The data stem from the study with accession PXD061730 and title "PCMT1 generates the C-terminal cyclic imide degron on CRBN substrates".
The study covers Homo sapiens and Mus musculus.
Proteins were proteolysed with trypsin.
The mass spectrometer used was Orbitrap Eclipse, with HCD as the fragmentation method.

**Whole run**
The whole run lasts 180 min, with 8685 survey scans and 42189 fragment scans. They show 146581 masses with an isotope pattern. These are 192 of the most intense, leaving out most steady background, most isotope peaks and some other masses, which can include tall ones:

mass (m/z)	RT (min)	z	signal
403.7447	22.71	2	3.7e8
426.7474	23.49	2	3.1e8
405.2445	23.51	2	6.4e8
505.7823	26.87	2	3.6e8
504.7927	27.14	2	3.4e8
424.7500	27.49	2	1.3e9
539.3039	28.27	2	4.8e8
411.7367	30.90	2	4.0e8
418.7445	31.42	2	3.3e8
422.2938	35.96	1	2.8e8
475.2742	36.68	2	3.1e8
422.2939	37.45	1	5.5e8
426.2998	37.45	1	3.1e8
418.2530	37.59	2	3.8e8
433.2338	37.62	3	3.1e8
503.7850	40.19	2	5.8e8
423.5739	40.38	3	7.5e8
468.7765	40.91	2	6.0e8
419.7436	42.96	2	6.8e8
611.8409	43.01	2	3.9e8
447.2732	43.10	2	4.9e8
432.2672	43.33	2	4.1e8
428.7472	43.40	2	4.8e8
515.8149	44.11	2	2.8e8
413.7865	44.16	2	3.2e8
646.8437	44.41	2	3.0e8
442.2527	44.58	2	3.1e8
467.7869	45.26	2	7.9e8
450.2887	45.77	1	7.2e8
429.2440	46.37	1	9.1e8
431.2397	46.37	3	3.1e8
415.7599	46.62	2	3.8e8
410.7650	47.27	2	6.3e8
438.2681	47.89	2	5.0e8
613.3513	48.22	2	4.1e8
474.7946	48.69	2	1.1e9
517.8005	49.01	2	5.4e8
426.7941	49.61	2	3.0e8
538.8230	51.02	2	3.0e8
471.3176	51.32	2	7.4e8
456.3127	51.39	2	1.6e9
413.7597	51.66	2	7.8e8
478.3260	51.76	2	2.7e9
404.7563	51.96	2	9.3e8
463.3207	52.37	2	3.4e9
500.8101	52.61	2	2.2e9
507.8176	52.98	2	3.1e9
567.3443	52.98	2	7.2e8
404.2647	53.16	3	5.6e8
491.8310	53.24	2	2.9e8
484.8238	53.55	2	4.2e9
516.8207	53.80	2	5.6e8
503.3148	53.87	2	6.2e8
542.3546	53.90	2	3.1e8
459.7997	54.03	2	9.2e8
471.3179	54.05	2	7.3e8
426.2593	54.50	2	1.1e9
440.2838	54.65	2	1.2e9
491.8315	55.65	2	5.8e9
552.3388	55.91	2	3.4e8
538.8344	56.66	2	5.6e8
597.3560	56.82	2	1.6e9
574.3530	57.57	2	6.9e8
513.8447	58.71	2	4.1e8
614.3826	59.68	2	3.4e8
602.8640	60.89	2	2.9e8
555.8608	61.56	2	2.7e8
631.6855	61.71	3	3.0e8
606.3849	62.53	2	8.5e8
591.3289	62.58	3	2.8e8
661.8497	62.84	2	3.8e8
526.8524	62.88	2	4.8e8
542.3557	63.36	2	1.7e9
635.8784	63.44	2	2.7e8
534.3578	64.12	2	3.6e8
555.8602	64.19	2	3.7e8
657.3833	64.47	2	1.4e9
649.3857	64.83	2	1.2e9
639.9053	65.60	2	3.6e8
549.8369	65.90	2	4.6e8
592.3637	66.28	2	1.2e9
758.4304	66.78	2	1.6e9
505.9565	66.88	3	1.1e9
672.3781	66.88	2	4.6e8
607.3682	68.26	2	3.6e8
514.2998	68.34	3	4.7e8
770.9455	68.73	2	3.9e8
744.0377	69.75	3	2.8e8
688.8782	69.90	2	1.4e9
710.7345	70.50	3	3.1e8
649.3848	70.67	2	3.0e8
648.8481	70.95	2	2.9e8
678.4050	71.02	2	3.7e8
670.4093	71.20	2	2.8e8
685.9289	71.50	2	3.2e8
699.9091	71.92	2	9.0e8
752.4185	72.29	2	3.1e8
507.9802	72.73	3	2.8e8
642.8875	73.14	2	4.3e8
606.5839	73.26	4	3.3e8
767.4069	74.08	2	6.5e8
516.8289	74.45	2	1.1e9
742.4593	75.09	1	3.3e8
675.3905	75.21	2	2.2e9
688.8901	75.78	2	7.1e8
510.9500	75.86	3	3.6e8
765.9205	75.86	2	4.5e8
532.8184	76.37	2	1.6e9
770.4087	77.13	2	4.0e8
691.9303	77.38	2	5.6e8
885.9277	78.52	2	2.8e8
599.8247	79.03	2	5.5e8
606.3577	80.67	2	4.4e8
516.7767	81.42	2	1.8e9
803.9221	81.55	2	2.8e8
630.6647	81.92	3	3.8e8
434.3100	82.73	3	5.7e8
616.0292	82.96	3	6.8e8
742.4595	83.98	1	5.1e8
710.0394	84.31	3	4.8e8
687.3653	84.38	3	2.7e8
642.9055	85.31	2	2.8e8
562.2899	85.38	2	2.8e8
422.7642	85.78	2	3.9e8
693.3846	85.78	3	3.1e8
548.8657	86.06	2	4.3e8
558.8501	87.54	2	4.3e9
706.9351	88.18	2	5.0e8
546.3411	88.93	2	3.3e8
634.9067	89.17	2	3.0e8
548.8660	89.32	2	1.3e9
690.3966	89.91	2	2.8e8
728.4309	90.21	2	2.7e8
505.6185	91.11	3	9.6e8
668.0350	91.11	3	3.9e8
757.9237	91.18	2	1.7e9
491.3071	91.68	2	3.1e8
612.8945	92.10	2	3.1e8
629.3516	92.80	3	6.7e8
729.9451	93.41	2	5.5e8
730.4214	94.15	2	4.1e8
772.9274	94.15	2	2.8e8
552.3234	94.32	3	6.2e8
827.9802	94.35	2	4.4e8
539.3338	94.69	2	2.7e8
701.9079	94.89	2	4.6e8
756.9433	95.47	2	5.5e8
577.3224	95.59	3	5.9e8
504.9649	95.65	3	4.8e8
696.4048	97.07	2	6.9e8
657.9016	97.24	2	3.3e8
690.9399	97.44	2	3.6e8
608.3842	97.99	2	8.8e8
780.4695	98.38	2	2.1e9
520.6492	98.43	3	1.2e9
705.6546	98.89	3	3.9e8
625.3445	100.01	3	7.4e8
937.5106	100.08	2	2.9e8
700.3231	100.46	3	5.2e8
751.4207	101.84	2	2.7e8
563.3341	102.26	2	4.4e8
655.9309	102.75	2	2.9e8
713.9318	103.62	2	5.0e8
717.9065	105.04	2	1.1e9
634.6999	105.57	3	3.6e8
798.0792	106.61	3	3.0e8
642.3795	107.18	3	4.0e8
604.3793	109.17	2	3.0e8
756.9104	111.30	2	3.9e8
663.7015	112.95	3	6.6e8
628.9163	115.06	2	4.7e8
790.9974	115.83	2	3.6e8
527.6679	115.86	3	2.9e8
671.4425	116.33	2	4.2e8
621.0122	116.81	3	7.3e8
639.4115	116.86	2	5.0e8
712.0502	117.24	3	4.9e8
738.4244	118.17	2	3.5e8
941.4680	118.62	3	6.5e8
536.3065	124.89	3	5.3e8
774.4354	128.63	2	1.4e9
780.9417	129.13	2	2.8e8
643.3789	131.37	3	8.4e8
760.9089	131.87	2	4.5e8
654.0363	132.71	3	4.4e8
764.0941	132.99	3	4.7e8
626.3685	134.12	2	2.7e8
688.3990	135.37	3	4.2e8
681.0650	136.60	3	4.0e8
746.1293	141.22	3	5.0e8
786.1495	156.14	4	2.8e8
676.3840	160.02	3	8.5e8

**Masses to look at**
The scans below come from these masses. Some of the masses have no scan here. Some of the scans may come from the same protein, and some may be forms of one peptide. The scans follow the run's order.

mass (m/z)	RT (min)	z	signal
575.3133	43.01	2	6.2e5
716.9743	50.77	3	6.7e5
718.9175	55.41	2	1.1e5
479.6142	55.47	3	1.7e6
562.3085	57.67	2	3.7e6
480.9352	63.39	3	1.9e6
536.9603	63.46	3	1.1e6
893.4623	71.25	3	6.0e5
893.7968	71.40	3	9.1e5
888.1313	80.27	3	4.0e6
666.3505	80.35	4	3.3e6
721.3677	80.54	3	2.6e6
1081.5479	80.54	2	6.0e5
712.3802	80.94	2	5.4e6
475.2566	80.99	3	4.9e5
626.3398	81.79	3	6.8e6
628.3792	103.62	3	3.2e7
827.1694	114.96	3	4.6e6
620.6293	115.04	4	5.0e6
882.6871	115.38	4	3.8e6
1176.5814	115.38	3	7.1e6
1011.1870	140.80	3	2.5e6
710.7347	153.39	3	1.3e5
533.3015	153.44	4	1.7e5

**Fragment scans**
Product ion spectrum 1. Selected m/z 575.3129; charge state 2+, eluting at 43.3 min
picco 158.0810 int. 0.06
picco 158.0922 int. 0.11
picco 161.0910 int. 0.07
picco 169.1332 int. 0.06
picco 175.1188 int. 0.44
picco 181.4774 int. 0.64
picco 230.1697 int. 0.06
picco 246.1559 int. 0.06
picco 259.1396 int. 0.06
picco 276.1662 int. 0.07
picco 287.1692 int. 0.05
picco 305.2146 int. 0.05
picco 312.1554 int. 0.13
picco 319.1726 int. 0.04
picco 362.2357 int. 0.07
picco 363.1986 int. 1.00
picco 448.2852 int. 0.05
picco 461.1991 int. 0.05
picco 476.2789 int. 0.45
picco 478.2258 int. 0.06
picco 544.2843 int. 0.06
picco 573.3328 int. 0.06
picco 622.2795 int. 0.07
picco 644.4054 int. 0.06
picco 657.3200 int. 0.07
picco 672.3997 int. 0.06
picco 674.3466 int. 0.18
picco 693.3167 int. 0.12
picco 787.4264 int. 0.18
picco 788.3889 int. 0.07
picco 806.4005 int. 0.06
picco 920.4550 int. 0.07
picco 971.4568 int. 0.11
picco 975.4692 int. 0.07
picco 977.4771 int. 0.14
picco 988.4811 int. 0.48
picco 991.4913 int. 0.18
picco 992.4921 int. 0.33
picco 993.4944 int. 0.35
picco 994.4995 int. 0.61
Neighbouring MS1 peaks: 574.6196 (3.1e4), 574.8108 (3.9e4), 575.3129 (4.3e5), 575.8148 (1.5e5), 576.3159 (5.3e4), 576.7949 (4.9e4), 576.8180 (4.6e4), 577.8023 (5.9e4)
Explained peaks:
y3 363.1986
b2 476.2789
y1 175.1188
b5 787.4264
y6 674.3466
int(PVN[Deamidated]) 312.1554
y1-NH3 158.0922
y2 276.1662
y6-NH3 657.3200
y7 788.3889
b1 362.2357
a4 644.4054
y4 478.2258
b3 573.3328
b4 672.3997
y2-NH3 259.1396
y4-NH3 461.1991
a2 448.2852
tag ion 305.2146
Peptide: [TMTpro]-GNPVN[Deamidated]STR [99%]

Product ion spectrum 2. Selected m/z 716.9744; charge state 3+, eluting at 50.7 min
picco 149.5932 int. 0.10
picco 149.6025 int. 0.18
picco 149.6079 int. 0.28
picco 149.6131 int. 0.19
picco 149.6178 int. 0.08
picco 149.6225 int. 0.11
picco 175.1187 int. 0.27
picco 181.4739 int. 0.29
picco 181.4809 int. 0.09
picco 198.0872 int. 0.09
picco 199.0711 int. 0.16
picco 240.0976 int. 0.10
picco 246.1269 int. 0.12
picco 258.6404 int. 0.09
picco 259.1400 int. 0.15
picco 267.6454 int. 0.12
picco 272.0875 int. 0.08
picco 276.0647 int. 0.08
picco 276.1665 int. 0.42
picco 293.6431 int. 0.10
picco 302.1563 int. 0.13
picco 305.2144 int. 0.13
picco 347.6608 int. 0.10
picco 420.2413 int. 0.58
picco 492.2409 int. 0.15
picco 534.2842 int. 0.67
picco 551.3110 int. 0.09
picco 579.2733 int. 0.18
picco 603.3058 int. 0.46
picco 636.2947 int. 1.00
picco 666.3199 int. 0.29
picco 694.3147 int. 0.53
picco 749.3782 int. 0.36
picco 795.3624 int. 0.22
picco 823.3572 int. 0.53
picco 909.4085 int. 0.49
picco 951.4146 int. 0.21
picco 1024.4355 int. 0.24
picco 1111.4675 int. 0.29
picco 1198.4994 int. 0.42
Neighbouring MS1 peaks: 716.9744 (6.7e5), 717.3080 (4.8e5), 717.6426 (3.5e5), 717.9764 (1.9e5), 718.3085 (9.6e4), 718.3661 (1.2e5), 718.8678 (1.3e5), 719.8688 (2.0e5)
Explained peaks:
y6 636.2947
b2 534.2842
b1 420.2413
b3 694.3147
b4 823.3572
y8 909.4085
y11 1198.4994
y2 276.1665
y7 749.3782
a3 666.3199
y10 1111.4675
y1 175.1187
y9 1024.4355
a4 795.3624
b5 951.4146
y5 579.2733
y2-NH3 259.1400
y4 492.2409
tag ion 305.2144
int(DC[Carbamidomethyl]) 276.0647
Peptide: [TMTpro]-DNC[Carbamidomethyl]EQSSDC[Carbamidomethyl]LGSSETR [99%]

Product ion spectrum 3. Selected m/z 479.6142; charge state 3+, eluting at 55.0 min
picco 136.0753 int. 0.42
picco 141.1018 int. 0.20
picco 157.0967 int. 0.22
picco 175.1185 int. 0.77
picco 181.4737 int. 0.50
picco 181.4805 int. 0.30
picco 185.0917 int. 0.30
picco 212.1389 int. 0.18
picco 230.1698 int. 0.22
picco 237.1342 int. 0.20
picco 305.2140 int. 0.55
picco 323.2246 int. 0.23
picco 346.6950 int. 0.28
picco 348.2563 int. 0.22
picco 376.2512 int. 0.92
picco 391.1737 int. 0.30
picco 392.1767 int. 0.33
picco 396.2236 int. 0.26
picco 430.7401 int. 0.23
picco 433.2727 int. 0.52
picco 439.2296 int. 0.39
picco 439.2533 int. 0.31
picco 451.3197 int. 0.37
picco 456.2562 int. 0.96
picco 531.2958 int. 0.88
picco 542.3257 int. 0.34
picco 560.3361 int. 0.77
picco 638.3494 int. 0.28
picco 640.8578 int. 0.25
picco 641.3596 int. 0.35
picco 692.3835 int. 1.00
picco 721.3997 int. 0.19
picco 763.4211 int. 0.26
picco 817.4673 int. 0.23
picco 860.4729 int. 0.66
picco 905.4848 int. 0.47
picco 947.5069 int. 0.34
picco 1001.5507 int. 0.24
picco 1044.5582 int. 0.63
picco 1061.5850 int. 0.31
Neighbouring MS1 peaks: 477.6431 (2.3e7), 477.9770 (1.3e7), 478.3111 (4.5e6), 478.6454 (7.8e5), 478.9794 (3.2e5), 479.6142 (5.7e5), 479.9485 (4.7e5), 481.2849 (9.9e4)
Explained peaks:
y6-NH3 692.3835
y4 456.2562
b1 376.2512
y10^2+ 531.2958
y1 175.1185
b3 560.3361
y8-NH3 860.4729
y10-NH3 1044.5582
tag ion 305.2140
y4-NH3 439.2296
y9-NH3 947.5069
b3-H2O 542.3257
y10 1061.5850
y8^2+ 439.2533
int(PS) 185.0917
y6-NH3^2+ 346.6950
y7-NH3 763.4211
y8-NH3^2+ 430.7401
a1 348.2563
int(PS-CO) 157.0967
Peptide: [TMTpro]-APSPAPRPPSR [90%]

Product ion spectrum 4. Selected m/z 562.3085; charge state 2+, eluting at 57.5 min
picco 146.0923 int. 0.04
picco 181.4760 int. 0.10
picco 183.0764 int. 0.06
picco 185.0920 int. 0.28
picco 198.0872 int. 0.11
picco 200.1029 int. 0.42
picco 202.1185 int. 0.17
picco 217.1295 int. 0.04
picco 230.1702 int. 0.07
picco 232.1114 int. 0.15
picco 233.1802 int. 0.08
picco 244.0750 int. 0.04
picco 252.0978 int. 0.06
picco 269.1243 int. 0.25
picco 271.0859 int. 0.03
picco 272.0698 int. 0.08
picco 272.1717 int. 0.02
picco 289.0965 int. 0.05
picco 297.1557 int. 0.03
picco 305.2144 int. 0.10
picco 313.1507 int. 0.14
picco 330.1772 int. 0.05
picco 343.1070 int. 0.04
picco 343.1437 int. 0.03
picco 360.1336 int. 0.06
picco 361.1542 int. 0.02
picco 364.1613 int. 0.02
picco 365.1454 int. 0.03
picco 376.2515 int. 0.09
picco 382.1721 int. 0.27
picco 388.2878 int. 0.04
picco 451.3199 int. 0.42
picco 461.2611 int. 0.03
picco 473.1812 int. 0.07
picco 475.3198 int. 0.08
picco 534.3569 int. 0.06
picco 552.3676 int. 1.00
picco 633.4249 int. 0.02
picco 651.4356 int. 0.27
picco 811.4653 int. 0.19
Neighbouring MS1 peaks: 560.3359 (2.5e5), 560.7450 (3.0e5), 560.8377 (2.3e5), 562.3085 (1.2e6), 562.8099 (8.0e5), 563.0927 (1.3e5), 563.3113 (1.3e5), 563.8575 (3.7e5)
Explained peaks:
y2 552.3676
y1 451.3199
int(AQ) 200.1029
b2 185.0920
y3 651.4356
y4 811.4653
b3 313.1507
tag ion 305.2144
b4 473.1812
y2-H2O 534.3569
int(AQC[Carbamidomethyl]) 360.1336
int(QC[Carbamidomethyl]) 289.0965
y5-H2O^2+ 461.2611
int(C[Carbamidomethyl]VT-H2O) 343.1437
y3-H2O 633.4249
int(C[Carbamidomethyl]VT) 361.1542
Peptide: [Acetyl]-AAQC[Carbamidomethyl]VTK[TMTpro] [99%]

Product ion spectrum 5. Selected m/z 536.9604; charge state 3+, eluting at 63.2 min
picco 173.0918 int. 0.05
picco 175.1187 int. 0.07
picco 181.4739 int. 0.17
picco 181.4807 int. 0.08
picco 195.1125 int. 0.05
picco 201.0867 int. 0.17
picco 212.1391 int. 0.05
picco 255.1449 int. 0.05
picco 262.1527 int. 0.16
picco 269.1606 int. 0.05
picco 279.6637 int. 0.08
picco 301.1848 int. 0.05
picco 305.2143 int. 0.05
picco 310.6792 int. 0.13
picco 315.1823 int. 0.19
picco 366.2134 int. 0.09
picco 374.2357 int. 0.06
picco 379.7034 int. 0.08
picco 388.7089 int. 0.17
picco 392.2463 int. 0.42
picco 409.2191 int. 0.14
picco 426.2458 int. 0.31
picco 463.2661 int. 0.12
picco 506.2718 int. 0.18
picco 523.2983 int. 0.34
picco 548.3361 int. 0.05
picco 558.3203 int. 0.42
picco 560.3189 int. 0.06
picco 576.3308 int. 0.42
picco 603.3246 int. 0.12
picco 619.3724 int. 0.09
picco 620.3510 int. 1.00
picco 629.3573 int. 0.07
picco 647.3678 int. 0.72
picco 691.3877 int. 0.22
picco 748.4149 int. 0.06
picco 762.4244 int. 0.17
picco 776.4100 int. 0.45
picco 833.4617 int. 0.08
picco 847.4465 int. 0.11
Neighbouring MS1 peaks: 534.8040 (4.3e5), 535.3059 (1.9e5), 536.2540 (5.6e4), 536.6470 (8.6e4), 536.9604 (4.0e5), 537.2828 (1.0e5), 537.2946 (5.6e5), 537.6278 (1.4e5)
Explained peaks:
y6 620.3510
b4 647.3678
b5 776.4100
b3 576.3308
b1 392.2463
b3-H2O 558.3203
y5 523.2983
y4 426.2458
y7 691.3877
y5-NH3 506.2718
int(AE) 201.0867
y8 762.4244
y5^2+ 262.1527
y4-NH3 409.2191
y6^2+ 310.6792
y6-NH3 603.3246
b6 847.4465
a4 619.3724
y9 833.4617
b4-H2O 629.3573
y1 175.1187
a5 748.4149
y2-NH3 255.1449
tag ion 305.2143
a3 548.3361
int(PP) 195.1125
int(AE-CO) 173.0918
Peptide: [TMTpro]-SPSAEAAAPPPGPR [99%]

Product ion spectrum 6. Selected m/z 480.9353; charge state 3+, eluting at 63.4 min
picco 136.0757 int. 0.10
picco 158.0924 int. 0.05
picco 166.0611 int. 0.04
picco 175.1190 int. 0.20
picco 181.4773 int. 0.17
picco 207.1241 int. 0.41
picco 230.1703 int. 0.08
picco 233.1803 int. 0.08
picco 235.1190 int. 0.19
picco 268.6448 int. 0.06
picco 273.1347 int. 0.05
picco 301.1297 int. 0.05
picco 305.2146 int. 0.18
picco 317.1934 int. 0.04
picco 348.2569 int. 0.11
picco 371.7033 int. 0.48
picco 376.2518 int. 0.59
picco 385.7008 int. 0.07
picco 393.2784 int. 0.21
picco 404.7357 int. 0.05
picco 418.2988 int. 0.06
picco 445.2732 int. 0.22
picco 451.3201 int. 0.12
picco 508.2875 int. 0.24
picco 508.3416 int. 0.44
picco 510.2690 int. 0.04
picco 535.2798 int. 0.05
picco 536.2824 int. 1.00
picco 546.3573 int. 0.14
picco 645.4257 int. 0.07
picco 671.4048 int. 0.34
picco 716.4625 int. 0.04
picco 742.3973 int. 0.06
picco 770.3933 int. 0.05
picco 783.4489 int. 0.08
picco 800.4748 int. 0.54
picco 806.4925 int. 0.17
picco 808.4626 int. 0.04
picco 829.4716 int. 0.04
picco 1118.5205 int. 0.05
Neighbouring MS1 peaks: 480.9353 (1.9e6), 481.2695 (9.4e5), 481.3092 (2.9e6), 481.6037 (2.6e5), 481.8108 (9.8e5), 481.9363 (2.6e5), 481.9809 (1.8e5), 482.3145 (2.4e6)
Explained peaks:
b2 536.2824
b1 376.2518
y2 508.3416
int(PH-CO) 207.1241
y3 671.4048
a2 508.2875
int(PH) 235.1190
tag ion 305.2146
y1 451.3201
a1 348.2569
Y immonium 136.0757
b4^2+ 385.7008
a4 742.3973
y4^2+ 404.7357
b4 770.3933
int(HY) 301.1297
int(HY-CO) 273.1347
y4 808.4626
Peptide: [TMTpro]-AC[Carbamidomethyl]PHYGK[TMTpro] [99%]

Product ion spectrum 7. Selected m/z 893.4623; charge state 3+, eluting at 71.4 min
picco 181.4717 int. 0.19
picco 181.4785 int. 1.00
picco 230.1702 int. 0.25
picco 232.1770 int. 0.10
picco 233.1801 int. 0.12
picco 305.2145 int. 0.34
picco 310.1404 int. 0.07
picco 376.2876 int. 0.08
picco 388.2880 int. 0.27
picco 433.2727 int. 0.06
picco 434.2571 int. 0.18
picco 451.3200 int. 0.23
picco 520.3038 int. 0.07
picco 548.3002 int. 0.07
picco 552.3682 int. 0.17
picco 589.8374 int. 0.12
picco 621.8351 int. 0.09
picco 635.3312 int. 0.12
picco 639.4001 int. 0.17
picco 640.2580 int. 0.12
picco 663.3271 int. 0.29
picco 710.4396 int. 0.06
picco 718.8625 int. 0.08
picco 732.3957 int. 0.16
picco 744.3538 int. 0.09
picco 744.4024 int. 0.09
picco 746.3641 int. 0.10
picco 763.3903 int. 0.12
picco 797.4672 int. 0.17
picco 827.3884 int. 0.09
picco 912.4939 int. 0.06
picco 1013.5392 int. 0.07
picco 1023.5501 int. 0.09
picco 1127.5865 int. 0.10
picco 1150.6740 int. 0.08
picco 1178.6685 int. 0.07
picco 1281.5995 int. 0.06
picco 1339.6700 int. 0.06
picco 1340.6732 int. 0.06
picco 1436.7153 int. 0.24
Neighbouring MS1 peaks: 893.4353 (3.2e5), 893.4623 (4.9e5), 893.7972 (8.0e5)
Explained peaks:
tag ion 305.2145
b3 663.3271
y11 1436.7153
y1 451.3200
b1 434.2571
y2 552.3682
y5 797.4672
y3 639.4001
a3 635.3312
int(PPDNTD) 640.2580
b4-CH4SO 746.3641
y8 1127.5865
b5^2+ 621.8351
y11^2+ 718.8625
a2 520.3038
b2 548.3002
y7 1013.5392
int(PPD) 310.1404
b5-CH4SO 1178.6685
y6 912.4939
y10 isotope 1340.6732
y4 710.4396
y10 1339.6700
Peptide: [TMTpro]-ENDM[Oxidation]K[TMTpro]PPDNTDSASTK[TMTpro] [99%]

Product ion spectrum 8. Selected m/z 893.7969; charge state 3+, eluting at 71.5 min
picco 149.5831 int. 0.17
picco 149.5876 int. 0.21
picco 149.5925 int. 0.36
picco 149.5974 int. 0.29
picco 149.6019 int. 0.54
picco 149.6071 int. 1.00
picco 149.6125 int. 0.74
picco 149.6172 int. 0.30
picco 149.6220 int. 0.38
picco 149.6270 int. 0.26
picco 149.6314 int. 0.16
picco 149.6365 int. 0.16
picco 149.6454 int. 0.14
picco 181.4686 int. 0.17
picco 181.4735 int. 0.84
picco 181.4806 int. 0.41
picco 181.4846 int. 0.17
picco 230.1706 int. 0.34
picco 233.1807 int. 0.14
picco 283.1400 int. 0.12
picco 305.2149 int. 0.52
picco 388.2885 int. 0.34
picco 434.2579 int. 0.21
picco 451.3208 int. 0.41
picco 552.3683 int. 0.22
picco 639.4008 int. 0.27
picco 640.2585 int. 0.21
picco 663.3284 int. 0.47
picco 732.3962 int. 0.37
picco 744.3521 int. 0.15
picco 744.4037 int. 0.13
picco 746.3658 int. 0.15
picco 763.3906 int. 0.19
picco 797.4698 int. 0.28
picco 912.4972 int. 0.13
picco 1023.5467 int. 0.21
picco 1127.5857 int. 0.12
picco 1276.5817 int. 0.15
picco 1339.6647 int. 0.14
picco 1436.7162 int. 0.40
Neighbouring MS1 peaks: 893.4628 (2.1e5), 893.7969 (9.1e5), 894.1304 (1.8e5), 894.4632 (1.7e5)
Explained peaks:
tag ion 305.2149
b3 663.3284
y1 451.3208
y11 1436.7162
y5 797.4698
y3 639.4008
y2 552.3683
int(PPDNTD) 640.2585
b1 434.2579
b4-CH4SO 746.3658
y10 1339.6647
y6 912.4972
y8 1127.5857
Peptide: [TMTpro]-ENDM[Oxidation]K[TMTpro]PPDNTDSASTK[TMTpro] at M+1 [98%]

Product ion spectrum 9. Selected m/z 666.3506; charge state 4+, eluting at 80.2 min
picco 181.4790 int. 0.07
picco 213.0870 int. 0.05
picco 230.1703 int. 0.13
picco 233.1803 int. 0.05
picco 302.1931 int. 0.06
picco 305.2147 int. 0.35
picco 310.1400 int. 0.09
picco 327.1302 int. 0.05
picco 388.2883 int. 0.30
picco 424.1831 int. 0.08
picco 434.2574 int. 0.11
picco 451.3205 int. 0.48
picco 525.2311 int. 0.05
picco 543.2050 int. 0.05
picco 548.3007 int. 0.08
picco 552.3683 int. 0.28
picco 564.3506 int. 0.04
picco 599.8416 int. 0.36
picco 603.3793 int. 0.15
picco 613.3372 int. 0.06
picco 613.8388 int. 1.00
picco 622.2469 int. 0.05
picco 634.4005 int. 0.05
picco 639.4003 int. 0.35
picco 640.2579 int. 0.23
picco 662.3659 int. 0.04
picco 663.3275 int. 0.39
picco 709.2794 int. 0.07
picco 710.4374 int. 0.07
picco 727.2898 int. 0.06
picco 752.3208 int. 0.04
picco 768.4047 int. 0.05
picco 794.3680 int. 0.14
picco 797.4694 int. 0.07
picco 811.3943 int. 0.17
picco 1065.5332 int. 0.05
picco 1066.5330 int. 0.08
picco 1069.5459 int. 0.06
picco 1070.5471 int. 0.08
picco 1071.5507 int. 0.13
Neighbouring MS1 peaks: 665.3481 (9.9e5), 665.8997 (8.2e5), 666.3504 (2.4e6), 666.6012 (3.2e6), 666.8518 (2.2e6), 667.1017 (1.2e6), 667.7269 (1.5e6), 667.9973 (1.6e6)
Against scan 7, this peptide measures about 15.99 Da lighter. Shared peaks include that scan's b1, b2, b3, y1, y2, y3, y4 and y5. Moved by the same mass, divided by the ion's charge: scan 7's b5^2+ to 613.8388.
Explained peaks:
b5^2+ 613.8388
y1 451.3205
b3 663.3275
tag ion 305.2147
y3 639.4003
y2 552.3683
int(PPDNTD) 640.2579
b4 794.3680
b1 434.2574
int(PPD) 310.1400
int(PPDN) 424.1831
b2 548.3007
y4 710.4374
y5 797.4694
int(PDNTD) 543.2050
int(PDN) 327.1302
int(PD) 213.0870
int(PPDNT) 525.2311
b8^2+ 768.4047
b6^2+ 662.3659
int(MK[TMTpro]) 564.3506
Peptide: [TMTpro]-ENDMK[TMTpro]PPDNTDSASTK[TMTpro] [99%]

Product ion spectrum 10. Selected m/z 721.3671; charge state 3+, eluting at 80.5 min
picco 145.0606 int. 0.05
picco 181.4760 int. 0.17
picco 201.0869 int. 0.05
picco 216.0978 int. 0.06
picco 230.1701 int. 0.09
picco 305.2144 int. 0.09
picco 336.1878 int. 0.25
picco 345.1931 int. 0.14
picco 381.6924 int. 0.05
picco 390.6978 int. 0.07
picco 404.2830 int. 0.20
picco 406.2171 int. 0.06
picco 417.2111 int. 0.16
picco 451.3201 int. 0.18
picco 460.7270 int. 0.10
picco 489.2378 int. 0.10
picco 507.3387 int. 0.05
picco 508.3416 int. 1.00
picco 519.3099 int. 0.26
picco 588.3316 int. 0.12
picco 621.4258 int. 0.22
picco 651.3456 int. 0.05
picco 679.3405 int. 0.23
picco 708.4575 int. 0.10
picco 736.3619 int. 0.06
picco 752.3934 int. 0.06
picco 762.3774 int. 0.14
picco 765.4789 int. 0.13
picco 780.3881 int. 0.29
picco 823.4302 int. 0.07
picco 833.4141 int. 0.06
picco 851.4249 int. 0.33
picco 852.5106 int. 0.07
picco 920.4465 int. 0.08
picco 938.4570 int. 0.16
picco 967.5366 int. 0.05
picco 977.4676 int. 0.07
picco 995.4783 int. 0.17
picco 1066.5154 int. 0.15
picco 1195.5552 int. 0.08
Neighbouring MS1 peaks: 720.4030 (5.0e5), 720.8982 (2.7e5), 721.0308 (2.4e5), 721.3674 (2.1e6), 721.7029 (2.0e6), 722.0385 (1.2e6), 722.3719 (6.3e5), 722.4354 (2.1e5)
Explained peaks:
y2 508.3416
b5 851.4249
b4 780.3881
b2 519.3099
b3 679.3405
y3 621.4258
b1 404.2830
y1 451.3201
b7 995.4783
b6 938.4570
b8 1066.5154
b4-H2O 762.3774
y5 765.4789
y4 708.4575
tag ion 305.2144
b6-H2O 920.4465
b9 1195.5552
y6 852.5106
a5 823.4302
b7-H2O 977.4676
b5-H2O 833.4141
int(ASG) 216.0978
a4 752.3934
int(AE) 201.0869
y7 967.5366
int(SG) 145.0606
a3 651.3456
Peptide: [TMTpro]-VDC[Carbamidomethyl]TASGAEN[Deamidated]SGSLGK[TMTpro] [99%]

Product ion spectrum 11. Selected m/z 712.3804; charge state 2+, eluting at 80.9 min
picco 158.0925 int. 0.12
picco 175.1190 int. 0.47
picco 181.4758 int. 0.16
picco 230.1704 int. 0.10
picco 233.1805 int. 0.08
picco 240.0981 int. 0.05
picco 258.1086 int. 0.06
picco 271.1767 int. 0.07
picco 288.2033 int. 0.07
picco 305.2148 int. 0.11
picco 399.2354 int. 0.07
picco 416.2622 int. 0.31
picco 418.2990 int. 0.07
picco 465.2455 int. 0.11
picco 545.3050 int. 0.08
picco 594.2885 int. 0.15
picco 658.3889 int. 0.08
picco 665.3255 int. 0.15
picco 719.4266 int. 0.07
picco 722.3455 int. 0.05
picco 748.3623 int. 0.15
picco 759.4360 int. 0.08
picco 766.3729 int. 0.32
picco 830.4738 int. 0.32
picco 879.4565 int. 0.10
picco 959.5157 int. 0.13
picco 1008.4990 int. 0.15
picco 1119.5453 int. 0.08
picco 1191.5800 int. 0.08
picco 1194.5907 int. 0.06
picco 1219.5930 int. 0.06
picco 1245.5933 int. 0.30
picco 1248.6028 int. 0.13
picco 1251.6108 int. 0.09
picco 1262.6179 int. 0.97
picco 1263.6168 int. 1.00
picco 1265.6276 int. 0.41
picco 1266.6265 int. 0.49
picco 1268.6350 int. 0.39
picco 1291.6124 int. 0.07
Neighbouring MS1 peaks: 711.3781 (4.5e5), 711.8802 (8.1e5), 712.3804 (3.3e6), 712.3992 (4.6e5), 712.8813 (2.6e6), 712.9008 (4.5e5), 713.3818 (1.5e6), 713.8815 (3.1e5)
Explained peaks:
y1 175.1190
y7 830.4738
b4 766.3729
y3 416.2622
b3 665.3255
b4-H2O 748.3623
b6 1008.4990
b2 594.2885
y8 959.5157
y1-NH3 158.0925
tag ion 305.2148
b1 465.2455
b5 879.4565
y4 545.3050
y6 759.4360
y5 658.3889
y2 288.2033
y2-NH3 271.1767
y3-NH3 399.2354
Peptide: [TMTpro]-C[Carbamidomethyl]EATIEQLR [99%]

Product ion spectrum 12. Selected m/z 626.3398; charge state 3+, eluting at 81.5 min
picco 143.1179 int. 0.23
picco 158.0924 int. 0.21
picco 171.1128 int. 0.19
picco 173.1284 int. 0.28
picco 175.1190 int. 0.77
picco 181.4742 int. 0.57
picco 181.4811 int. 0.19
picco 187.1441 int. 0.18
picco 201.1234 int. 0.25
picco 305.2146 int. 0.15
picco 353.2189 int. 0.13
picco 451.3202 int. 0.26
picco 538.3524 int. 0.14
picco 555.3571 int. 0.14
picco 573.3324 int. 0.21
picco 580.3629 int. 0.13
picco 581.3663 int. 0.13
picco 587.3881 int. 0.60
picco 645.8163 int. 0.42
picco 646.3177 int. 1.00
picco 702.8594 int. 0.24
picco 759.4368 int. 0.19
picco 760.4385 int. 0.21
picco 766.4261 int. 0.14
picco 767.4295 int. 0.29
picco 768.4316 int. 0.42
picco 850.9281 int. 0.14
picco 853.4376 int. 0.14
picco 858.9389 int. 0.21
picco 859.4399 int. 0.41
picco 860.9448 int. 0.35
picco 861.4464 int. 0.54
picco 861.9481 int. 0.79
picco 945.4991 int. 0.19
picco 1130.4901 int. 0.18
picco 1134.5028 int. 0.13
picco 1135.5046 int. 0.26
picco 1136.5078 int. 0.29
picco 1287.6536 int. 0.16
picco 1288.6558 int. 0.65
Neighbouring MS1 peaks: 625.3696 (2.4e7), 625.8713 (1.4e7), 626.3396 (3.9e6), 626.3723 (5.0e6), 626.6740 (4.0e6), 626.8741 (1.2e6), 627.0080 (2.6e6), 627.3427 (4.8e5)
Explained peaks:
y1 175.1190
y5 587.3881
b10^2+ 645.8163
b2-NH3 573.3324
y1-NH3 158.0924
y9 945.4991
y7 759.4368
y13 1287.6536
tag ion 305.2146
Peptide: [TMTpro]-ERPGSTGEGDLVSLR [90%]

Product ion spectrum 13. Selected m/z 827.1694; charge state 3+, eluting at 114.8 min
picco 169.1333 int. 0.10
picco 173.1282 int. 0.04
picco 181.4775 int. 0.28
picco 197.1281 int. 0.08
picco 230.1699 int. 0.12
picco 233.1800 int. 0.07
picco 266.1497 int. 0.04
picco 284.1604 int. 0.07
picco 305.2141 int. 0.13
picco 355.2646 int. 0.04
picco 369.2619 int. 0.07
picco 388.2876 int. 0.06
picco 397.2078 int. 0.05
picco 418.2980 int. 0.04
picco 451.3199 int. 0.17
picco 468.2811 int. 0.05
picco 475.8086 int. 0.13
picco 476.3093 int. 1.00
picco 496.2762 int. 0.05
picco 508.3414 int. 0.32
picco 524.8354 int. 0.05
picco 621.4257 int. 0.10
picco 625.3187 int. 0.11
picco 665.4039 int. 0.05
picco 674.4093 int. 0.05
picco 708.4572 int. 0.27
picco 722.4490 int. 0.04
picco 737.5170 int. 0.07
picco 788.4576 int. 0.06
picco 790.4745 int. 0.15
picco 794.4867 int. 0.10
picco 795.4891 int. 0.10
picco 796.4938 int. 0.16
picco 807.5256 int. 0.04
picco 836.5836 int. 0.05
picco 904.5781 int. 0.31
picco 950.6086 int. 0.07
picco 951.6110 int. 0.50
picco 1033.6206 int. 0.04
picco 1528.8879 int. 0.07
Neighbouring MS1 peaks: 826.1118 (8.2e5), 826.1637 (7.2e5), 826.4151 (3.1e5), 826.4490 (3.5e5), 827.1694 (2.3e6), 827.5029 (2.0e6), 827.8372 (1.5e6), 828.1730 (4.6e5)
Explained peaks:
b3^2+ 476.3093
b3 951.6110
y2 508.3414
y6 904.5781
y4 708.4572
y1 451.3199
tag ion 305.2141
int(PPTTVE) 625.3187
y3 621.4257
int(PV-CO) 169.1333
int(PV) 197.1281
y12 1528.8879
b1 737.5170
b1^2+ 369.2619
int(PVS) 284.1604
b9^2+ 788.4576
b7-H2O^2+ 665.4039
int(PPTT) 397.2078
b7^2+ 674.4093
int(PPTTV) 496.2762
b4^2+ 524.8354
b2 836.5836
int(PVS-H2O) 266.1497
y5 807.5256
y7 1033.6206
Peptide: [TMTpro]-K[TMTpro]VDPPTTVEPVSLGK[TMTpro] [99%]

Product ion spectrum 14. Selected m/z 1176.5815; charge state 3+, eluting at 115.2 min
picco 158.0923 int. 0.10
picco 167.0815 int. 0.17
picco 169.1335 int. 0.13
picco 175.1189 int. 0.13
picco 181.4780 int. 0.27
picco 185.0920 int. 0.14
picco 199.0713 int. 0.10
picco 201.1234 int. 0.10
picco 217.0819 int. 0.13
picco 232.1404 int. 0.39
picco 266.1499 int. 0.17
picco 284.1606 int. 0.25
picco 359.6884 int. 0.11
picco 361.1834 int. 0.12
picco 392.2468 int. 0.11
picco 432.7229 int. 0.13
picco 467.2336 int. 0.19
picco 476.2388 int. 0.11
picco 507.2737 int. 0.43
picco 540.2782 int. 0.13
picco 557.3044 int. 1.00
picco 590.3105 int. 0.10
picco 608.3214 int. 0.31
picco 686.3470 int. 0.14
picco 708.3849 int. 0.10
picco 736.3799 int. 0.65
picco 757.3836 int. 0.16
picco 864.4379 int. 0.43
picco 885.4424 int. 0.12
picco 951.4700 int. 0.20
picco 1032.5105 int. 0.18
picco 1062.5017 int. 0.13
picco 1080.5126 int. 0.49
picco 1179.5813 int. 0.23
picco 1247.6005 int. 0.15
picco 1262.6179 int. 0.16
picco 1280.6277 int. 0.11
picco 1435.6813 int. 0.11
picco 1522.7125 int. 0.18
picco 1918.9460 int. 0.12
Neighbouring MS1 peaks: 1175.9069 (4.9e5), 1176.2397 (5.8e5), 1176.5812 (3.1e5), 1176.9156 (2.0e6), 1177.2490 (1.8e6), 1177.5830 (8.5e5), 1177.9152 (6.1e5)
Explained peaks:
y5 557.3044
b4 736.3799
b7 1080.5126
b5 864.4379
b2 507.2737
y2 232.1404
b3 608.3214
int(PSV) 284.1606
b8 1179.5813
b6 951.4700
y9 1032.5105
y14 1522.7125
int(PS-H2O) 167.0815
int(PSV-H2O) 266.1499
y7 757.3836
b9-H2O 1262.6179
y11 1247.6005
y6 686.3470
int(PS) 185.0920
y5-NH3 540.2782
b7-H2O 1062.5017
y1 175.1189
int(DT) 217.0819
y8 885.4424
y18 1918.9460
y3 361.1834
b1 392.2468
b9 1280.6277
y13 1435.6813
int(DT-H2O) 199.0713
a4 708.3849
y1-NH3 158.0923
b3-H2O 590.3105
int(VT) 201.1234
Peptide: [TMTpro]-SDTQQSEVTLSEPSVLSSTSQFQAEPVEGR [99%]

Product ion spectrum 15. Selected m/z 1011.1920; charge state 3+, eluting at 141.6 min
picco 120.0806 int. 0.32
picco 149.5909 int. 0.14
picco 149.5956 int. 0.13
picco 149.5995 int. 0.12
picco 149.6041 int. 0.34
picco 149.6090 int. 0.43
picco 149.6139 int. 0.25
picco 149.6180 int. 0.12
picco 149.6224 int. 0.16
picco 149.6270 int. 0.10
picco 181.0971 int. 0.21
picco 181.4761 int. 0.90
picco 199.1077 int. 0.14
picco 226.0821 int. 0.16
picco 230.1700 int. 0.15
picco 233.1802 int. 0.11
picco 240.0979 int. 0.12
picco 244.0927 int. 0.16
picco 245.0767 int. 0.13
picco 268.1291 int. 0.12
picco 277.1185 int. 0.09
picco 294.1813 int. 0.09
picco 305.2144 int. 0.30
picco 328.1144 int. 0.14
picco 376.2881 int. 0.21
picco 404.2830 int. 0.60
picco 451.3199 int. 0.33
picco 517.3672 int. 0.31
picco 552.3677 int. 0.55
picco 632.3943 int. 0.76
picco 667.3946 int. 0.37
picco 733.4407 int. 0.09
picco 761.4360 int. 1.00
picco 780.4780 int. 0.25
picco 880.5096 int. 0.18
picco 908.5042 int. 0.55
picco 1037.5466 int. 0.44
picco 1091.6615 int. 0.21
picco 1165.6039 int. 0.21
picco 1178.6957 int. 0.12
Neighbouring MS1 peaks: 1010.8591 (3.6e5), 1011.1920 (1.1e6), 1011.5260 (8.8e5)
Explained peaks:
b4 761.4360
b3 632.3943
b1 404.2830
y2 552.3677
b5 908.5042
b6 1037.5466
y3 667.3946
y1 451.3199
F immonium 120.0806
b2 517.3672
tag ion 305.2144
y4 780.4780
a1 376.2881
b7 1165.6039
y7 1091.6615
int(PT-H2O) 181.0971
a5 880.5096
int(NE) 244.0927
int(NE-H2O) 226.0821
int(PT) 199.1077
int(DE) 245.0767
y8 1178.6957
a4 733.4407
int(EF) 277.1185
Peptide: [TMTpro]-VLDEFEQNEDETVSPTLLDTK[TMTpro] at M+1 [95%]

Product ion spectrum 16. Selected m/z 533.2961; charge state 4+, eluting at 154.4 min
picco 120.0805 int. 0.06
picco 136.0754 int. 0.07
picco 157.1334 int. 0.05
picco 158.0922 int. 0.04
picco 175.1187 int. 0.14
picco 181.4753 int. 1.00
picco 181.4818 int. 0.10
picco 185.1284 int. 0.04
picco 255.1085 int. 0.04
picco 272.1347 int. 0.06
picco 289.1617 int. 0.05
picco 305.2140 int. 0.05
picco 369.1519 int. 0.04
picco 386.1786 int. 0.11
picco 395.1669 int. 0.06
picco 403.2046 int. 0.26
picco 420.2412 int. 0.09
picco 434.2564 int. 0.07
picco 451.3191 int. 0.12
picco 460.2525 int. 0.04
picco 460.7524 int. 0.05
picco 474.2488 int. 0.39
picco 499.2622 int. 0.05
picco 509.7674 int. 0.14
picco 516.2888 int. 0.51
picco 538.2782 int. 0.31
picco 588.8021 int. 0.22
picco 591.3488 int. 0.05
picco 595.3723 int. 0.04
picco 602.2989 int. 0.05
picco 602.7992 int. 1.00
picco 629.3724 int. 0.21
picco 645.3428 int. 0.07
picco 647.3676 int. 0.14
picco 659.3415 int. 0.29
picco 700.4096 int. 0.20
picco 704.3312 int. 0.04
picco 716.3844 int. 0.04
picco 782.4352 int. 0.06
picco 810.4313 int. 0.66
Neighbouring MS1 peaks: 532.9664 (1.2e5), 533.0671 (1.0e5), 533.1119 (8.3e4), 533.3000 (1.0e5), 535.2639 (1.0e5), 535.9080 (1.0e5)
Explained peaks:
b8^2+ 602.7992
b4 810.4313
y4 516.2888
b5^2+ 474.2488
b7^2+ 538.2782
b9^2+ 659.3415
y3 403.2046
y5 629.3724
y6 700.4096
b3 647.3676
b6^2+ 509.7674
y1 175.1187
y3-NH3 386.1786
Y immonium 136.0754
int(HAGE) 395.1669
a4 782.4352
y2-NH3 272.1347
tag ion 305.2140
y2 289.1617
int(LA-CO) 157.1334
y4-NH3 499.2622
int(LA) 185.1284
y1-NH3 158.0922
Peptide: [TMTpro]-NDLYHAGELLALLNNR [99%]

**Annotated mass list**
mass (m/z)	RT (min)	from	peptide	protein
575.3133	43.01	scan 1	[TMTpro]-GNPVN[Deamidated]STR	Gprin1
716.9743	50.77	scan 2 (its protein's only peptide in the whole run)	[TMTpro]-DNC[Carbamidomethyl]EQSSDC[Carbamidomethyl]LGSSETR	Zfyve9 (rests on one peptide)
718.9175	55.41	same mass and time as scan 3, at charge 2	[TMTpro]-APSPAPRPPSR	Gprin1
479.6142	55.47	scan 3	[TMTpro]-APSPAPRPPSR	Gprin1
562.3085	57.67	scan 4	[Acetyl]-AAQC[Carbamidomethyl]VTK[TMTpro]	Cpne3
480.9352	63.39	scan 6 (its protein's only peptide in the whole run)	[TMTpro]-AC[Carbamidomethyl]PHYGK[TMTpro]	Agpat4 (rests on one peptide)
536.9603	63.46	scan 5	[TMTpro]-SPSAEAAAPPPGPR	Gprin1
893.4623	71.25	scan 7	[TMTpro]-ENDM[Oxidation]K[TMTpro]PPDNTDSASTK[TMTpro]	Gprin1
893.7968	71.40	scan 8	[TMTpro]-ENDM[Oxidation]K[TMTpro]PPDNTDSASTK[TMTpro] at M+1	Gprin1
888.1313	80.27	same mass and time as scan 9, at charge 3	[TMTpro]-ENDMK[TMTpro]PPDNTDSASTK[TMTpro]	Gprin1
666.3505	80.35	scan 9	[TMTpro]-ENDMK[TMTpro]PPDNTDSASTK[TMTpro]	Gprin1
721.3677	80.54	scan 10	[TMTpro]-VDC[Carbamidomethyl]TASGAEN[Deamidated]SGSLGK[TMTpro]	Gprin1
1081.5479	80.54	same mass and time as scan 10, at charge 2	[TMTpro]-VDC[Carbamidomethyl]TASGAEN[Deamidated]SGSLGK[TMTpro]	Gprin1
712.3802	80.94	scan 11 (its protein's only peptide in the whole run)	[TMTpro]-C[Carbamidomethyl]EATIEQLR	Zcchc8 (rests on one peptide)
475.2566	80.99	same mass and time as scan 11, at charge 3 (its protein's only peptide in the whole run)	[TMTpro]-C[Carbamidomethyl]EATIEQLR	Zcchc8 (rests on one peptide)
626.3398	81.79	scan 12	[TMTpro]-ERPGSTGEGDLVSLR	Gprin1
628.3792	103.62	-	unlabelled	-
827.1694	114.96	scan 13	[TMTpro]-K[TMTpro]VDPPTTVEPVSLGK[TMTpro]	Gprin1
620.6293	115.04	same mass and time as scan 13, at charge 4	[TMTpro]-K[TMTpro]VDPPTTVEPVSLGK[TMTpro]	Gprin1
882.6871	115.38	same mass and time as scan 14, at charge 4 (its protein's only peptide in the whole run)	[TMTpro]-SDTQQSEVTLSEPSVLSSTSQFQAEPVEGR	Ank2 (or a close relative) (rests on one peptide)
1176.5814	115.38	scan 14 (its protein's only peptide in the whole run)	[TMTpro]-SDTQQSEVTLSEPSVLSSTSQFQAEPVEGR	Ank2 (or a close relative) (rests on one peptide)
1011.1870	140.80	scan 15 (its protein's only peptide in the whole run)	[TMTpro]-VLDEFEQNEDETVSPTLLDTK[TMTpro] at M+1	Zfyve9 (rests on one peptide)
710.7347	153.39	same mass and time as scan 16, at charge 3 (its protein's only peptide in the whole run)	[TMTpro]-NDLYHAGELLALLNNR	Asic1 (rests on one peptide)
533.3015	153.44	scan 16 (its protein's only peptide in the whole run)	[TMTpro]-NDLYHAGELLALLNNR	Asic1 (rests on one peptide)

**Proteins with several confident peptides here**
- Scans 1, 3, 5, 7, 8, 9, 10, 12 and 13: 7 peptides of G protein-regulated inducer of neurite outgrowth 1 (Gprin1, Q3UNH4). These scans cover residues 154-169, 215-245, 543-550, 601-615, 691-704 and 762-772 of its 932 residues.
- Scans 2 and 15: 2 peptides of Zinc finger FYVE domain-containing protein (Zfyve9, A2A8R0). These scans cover residues 15-35 and 348-363 of its 1397 residues.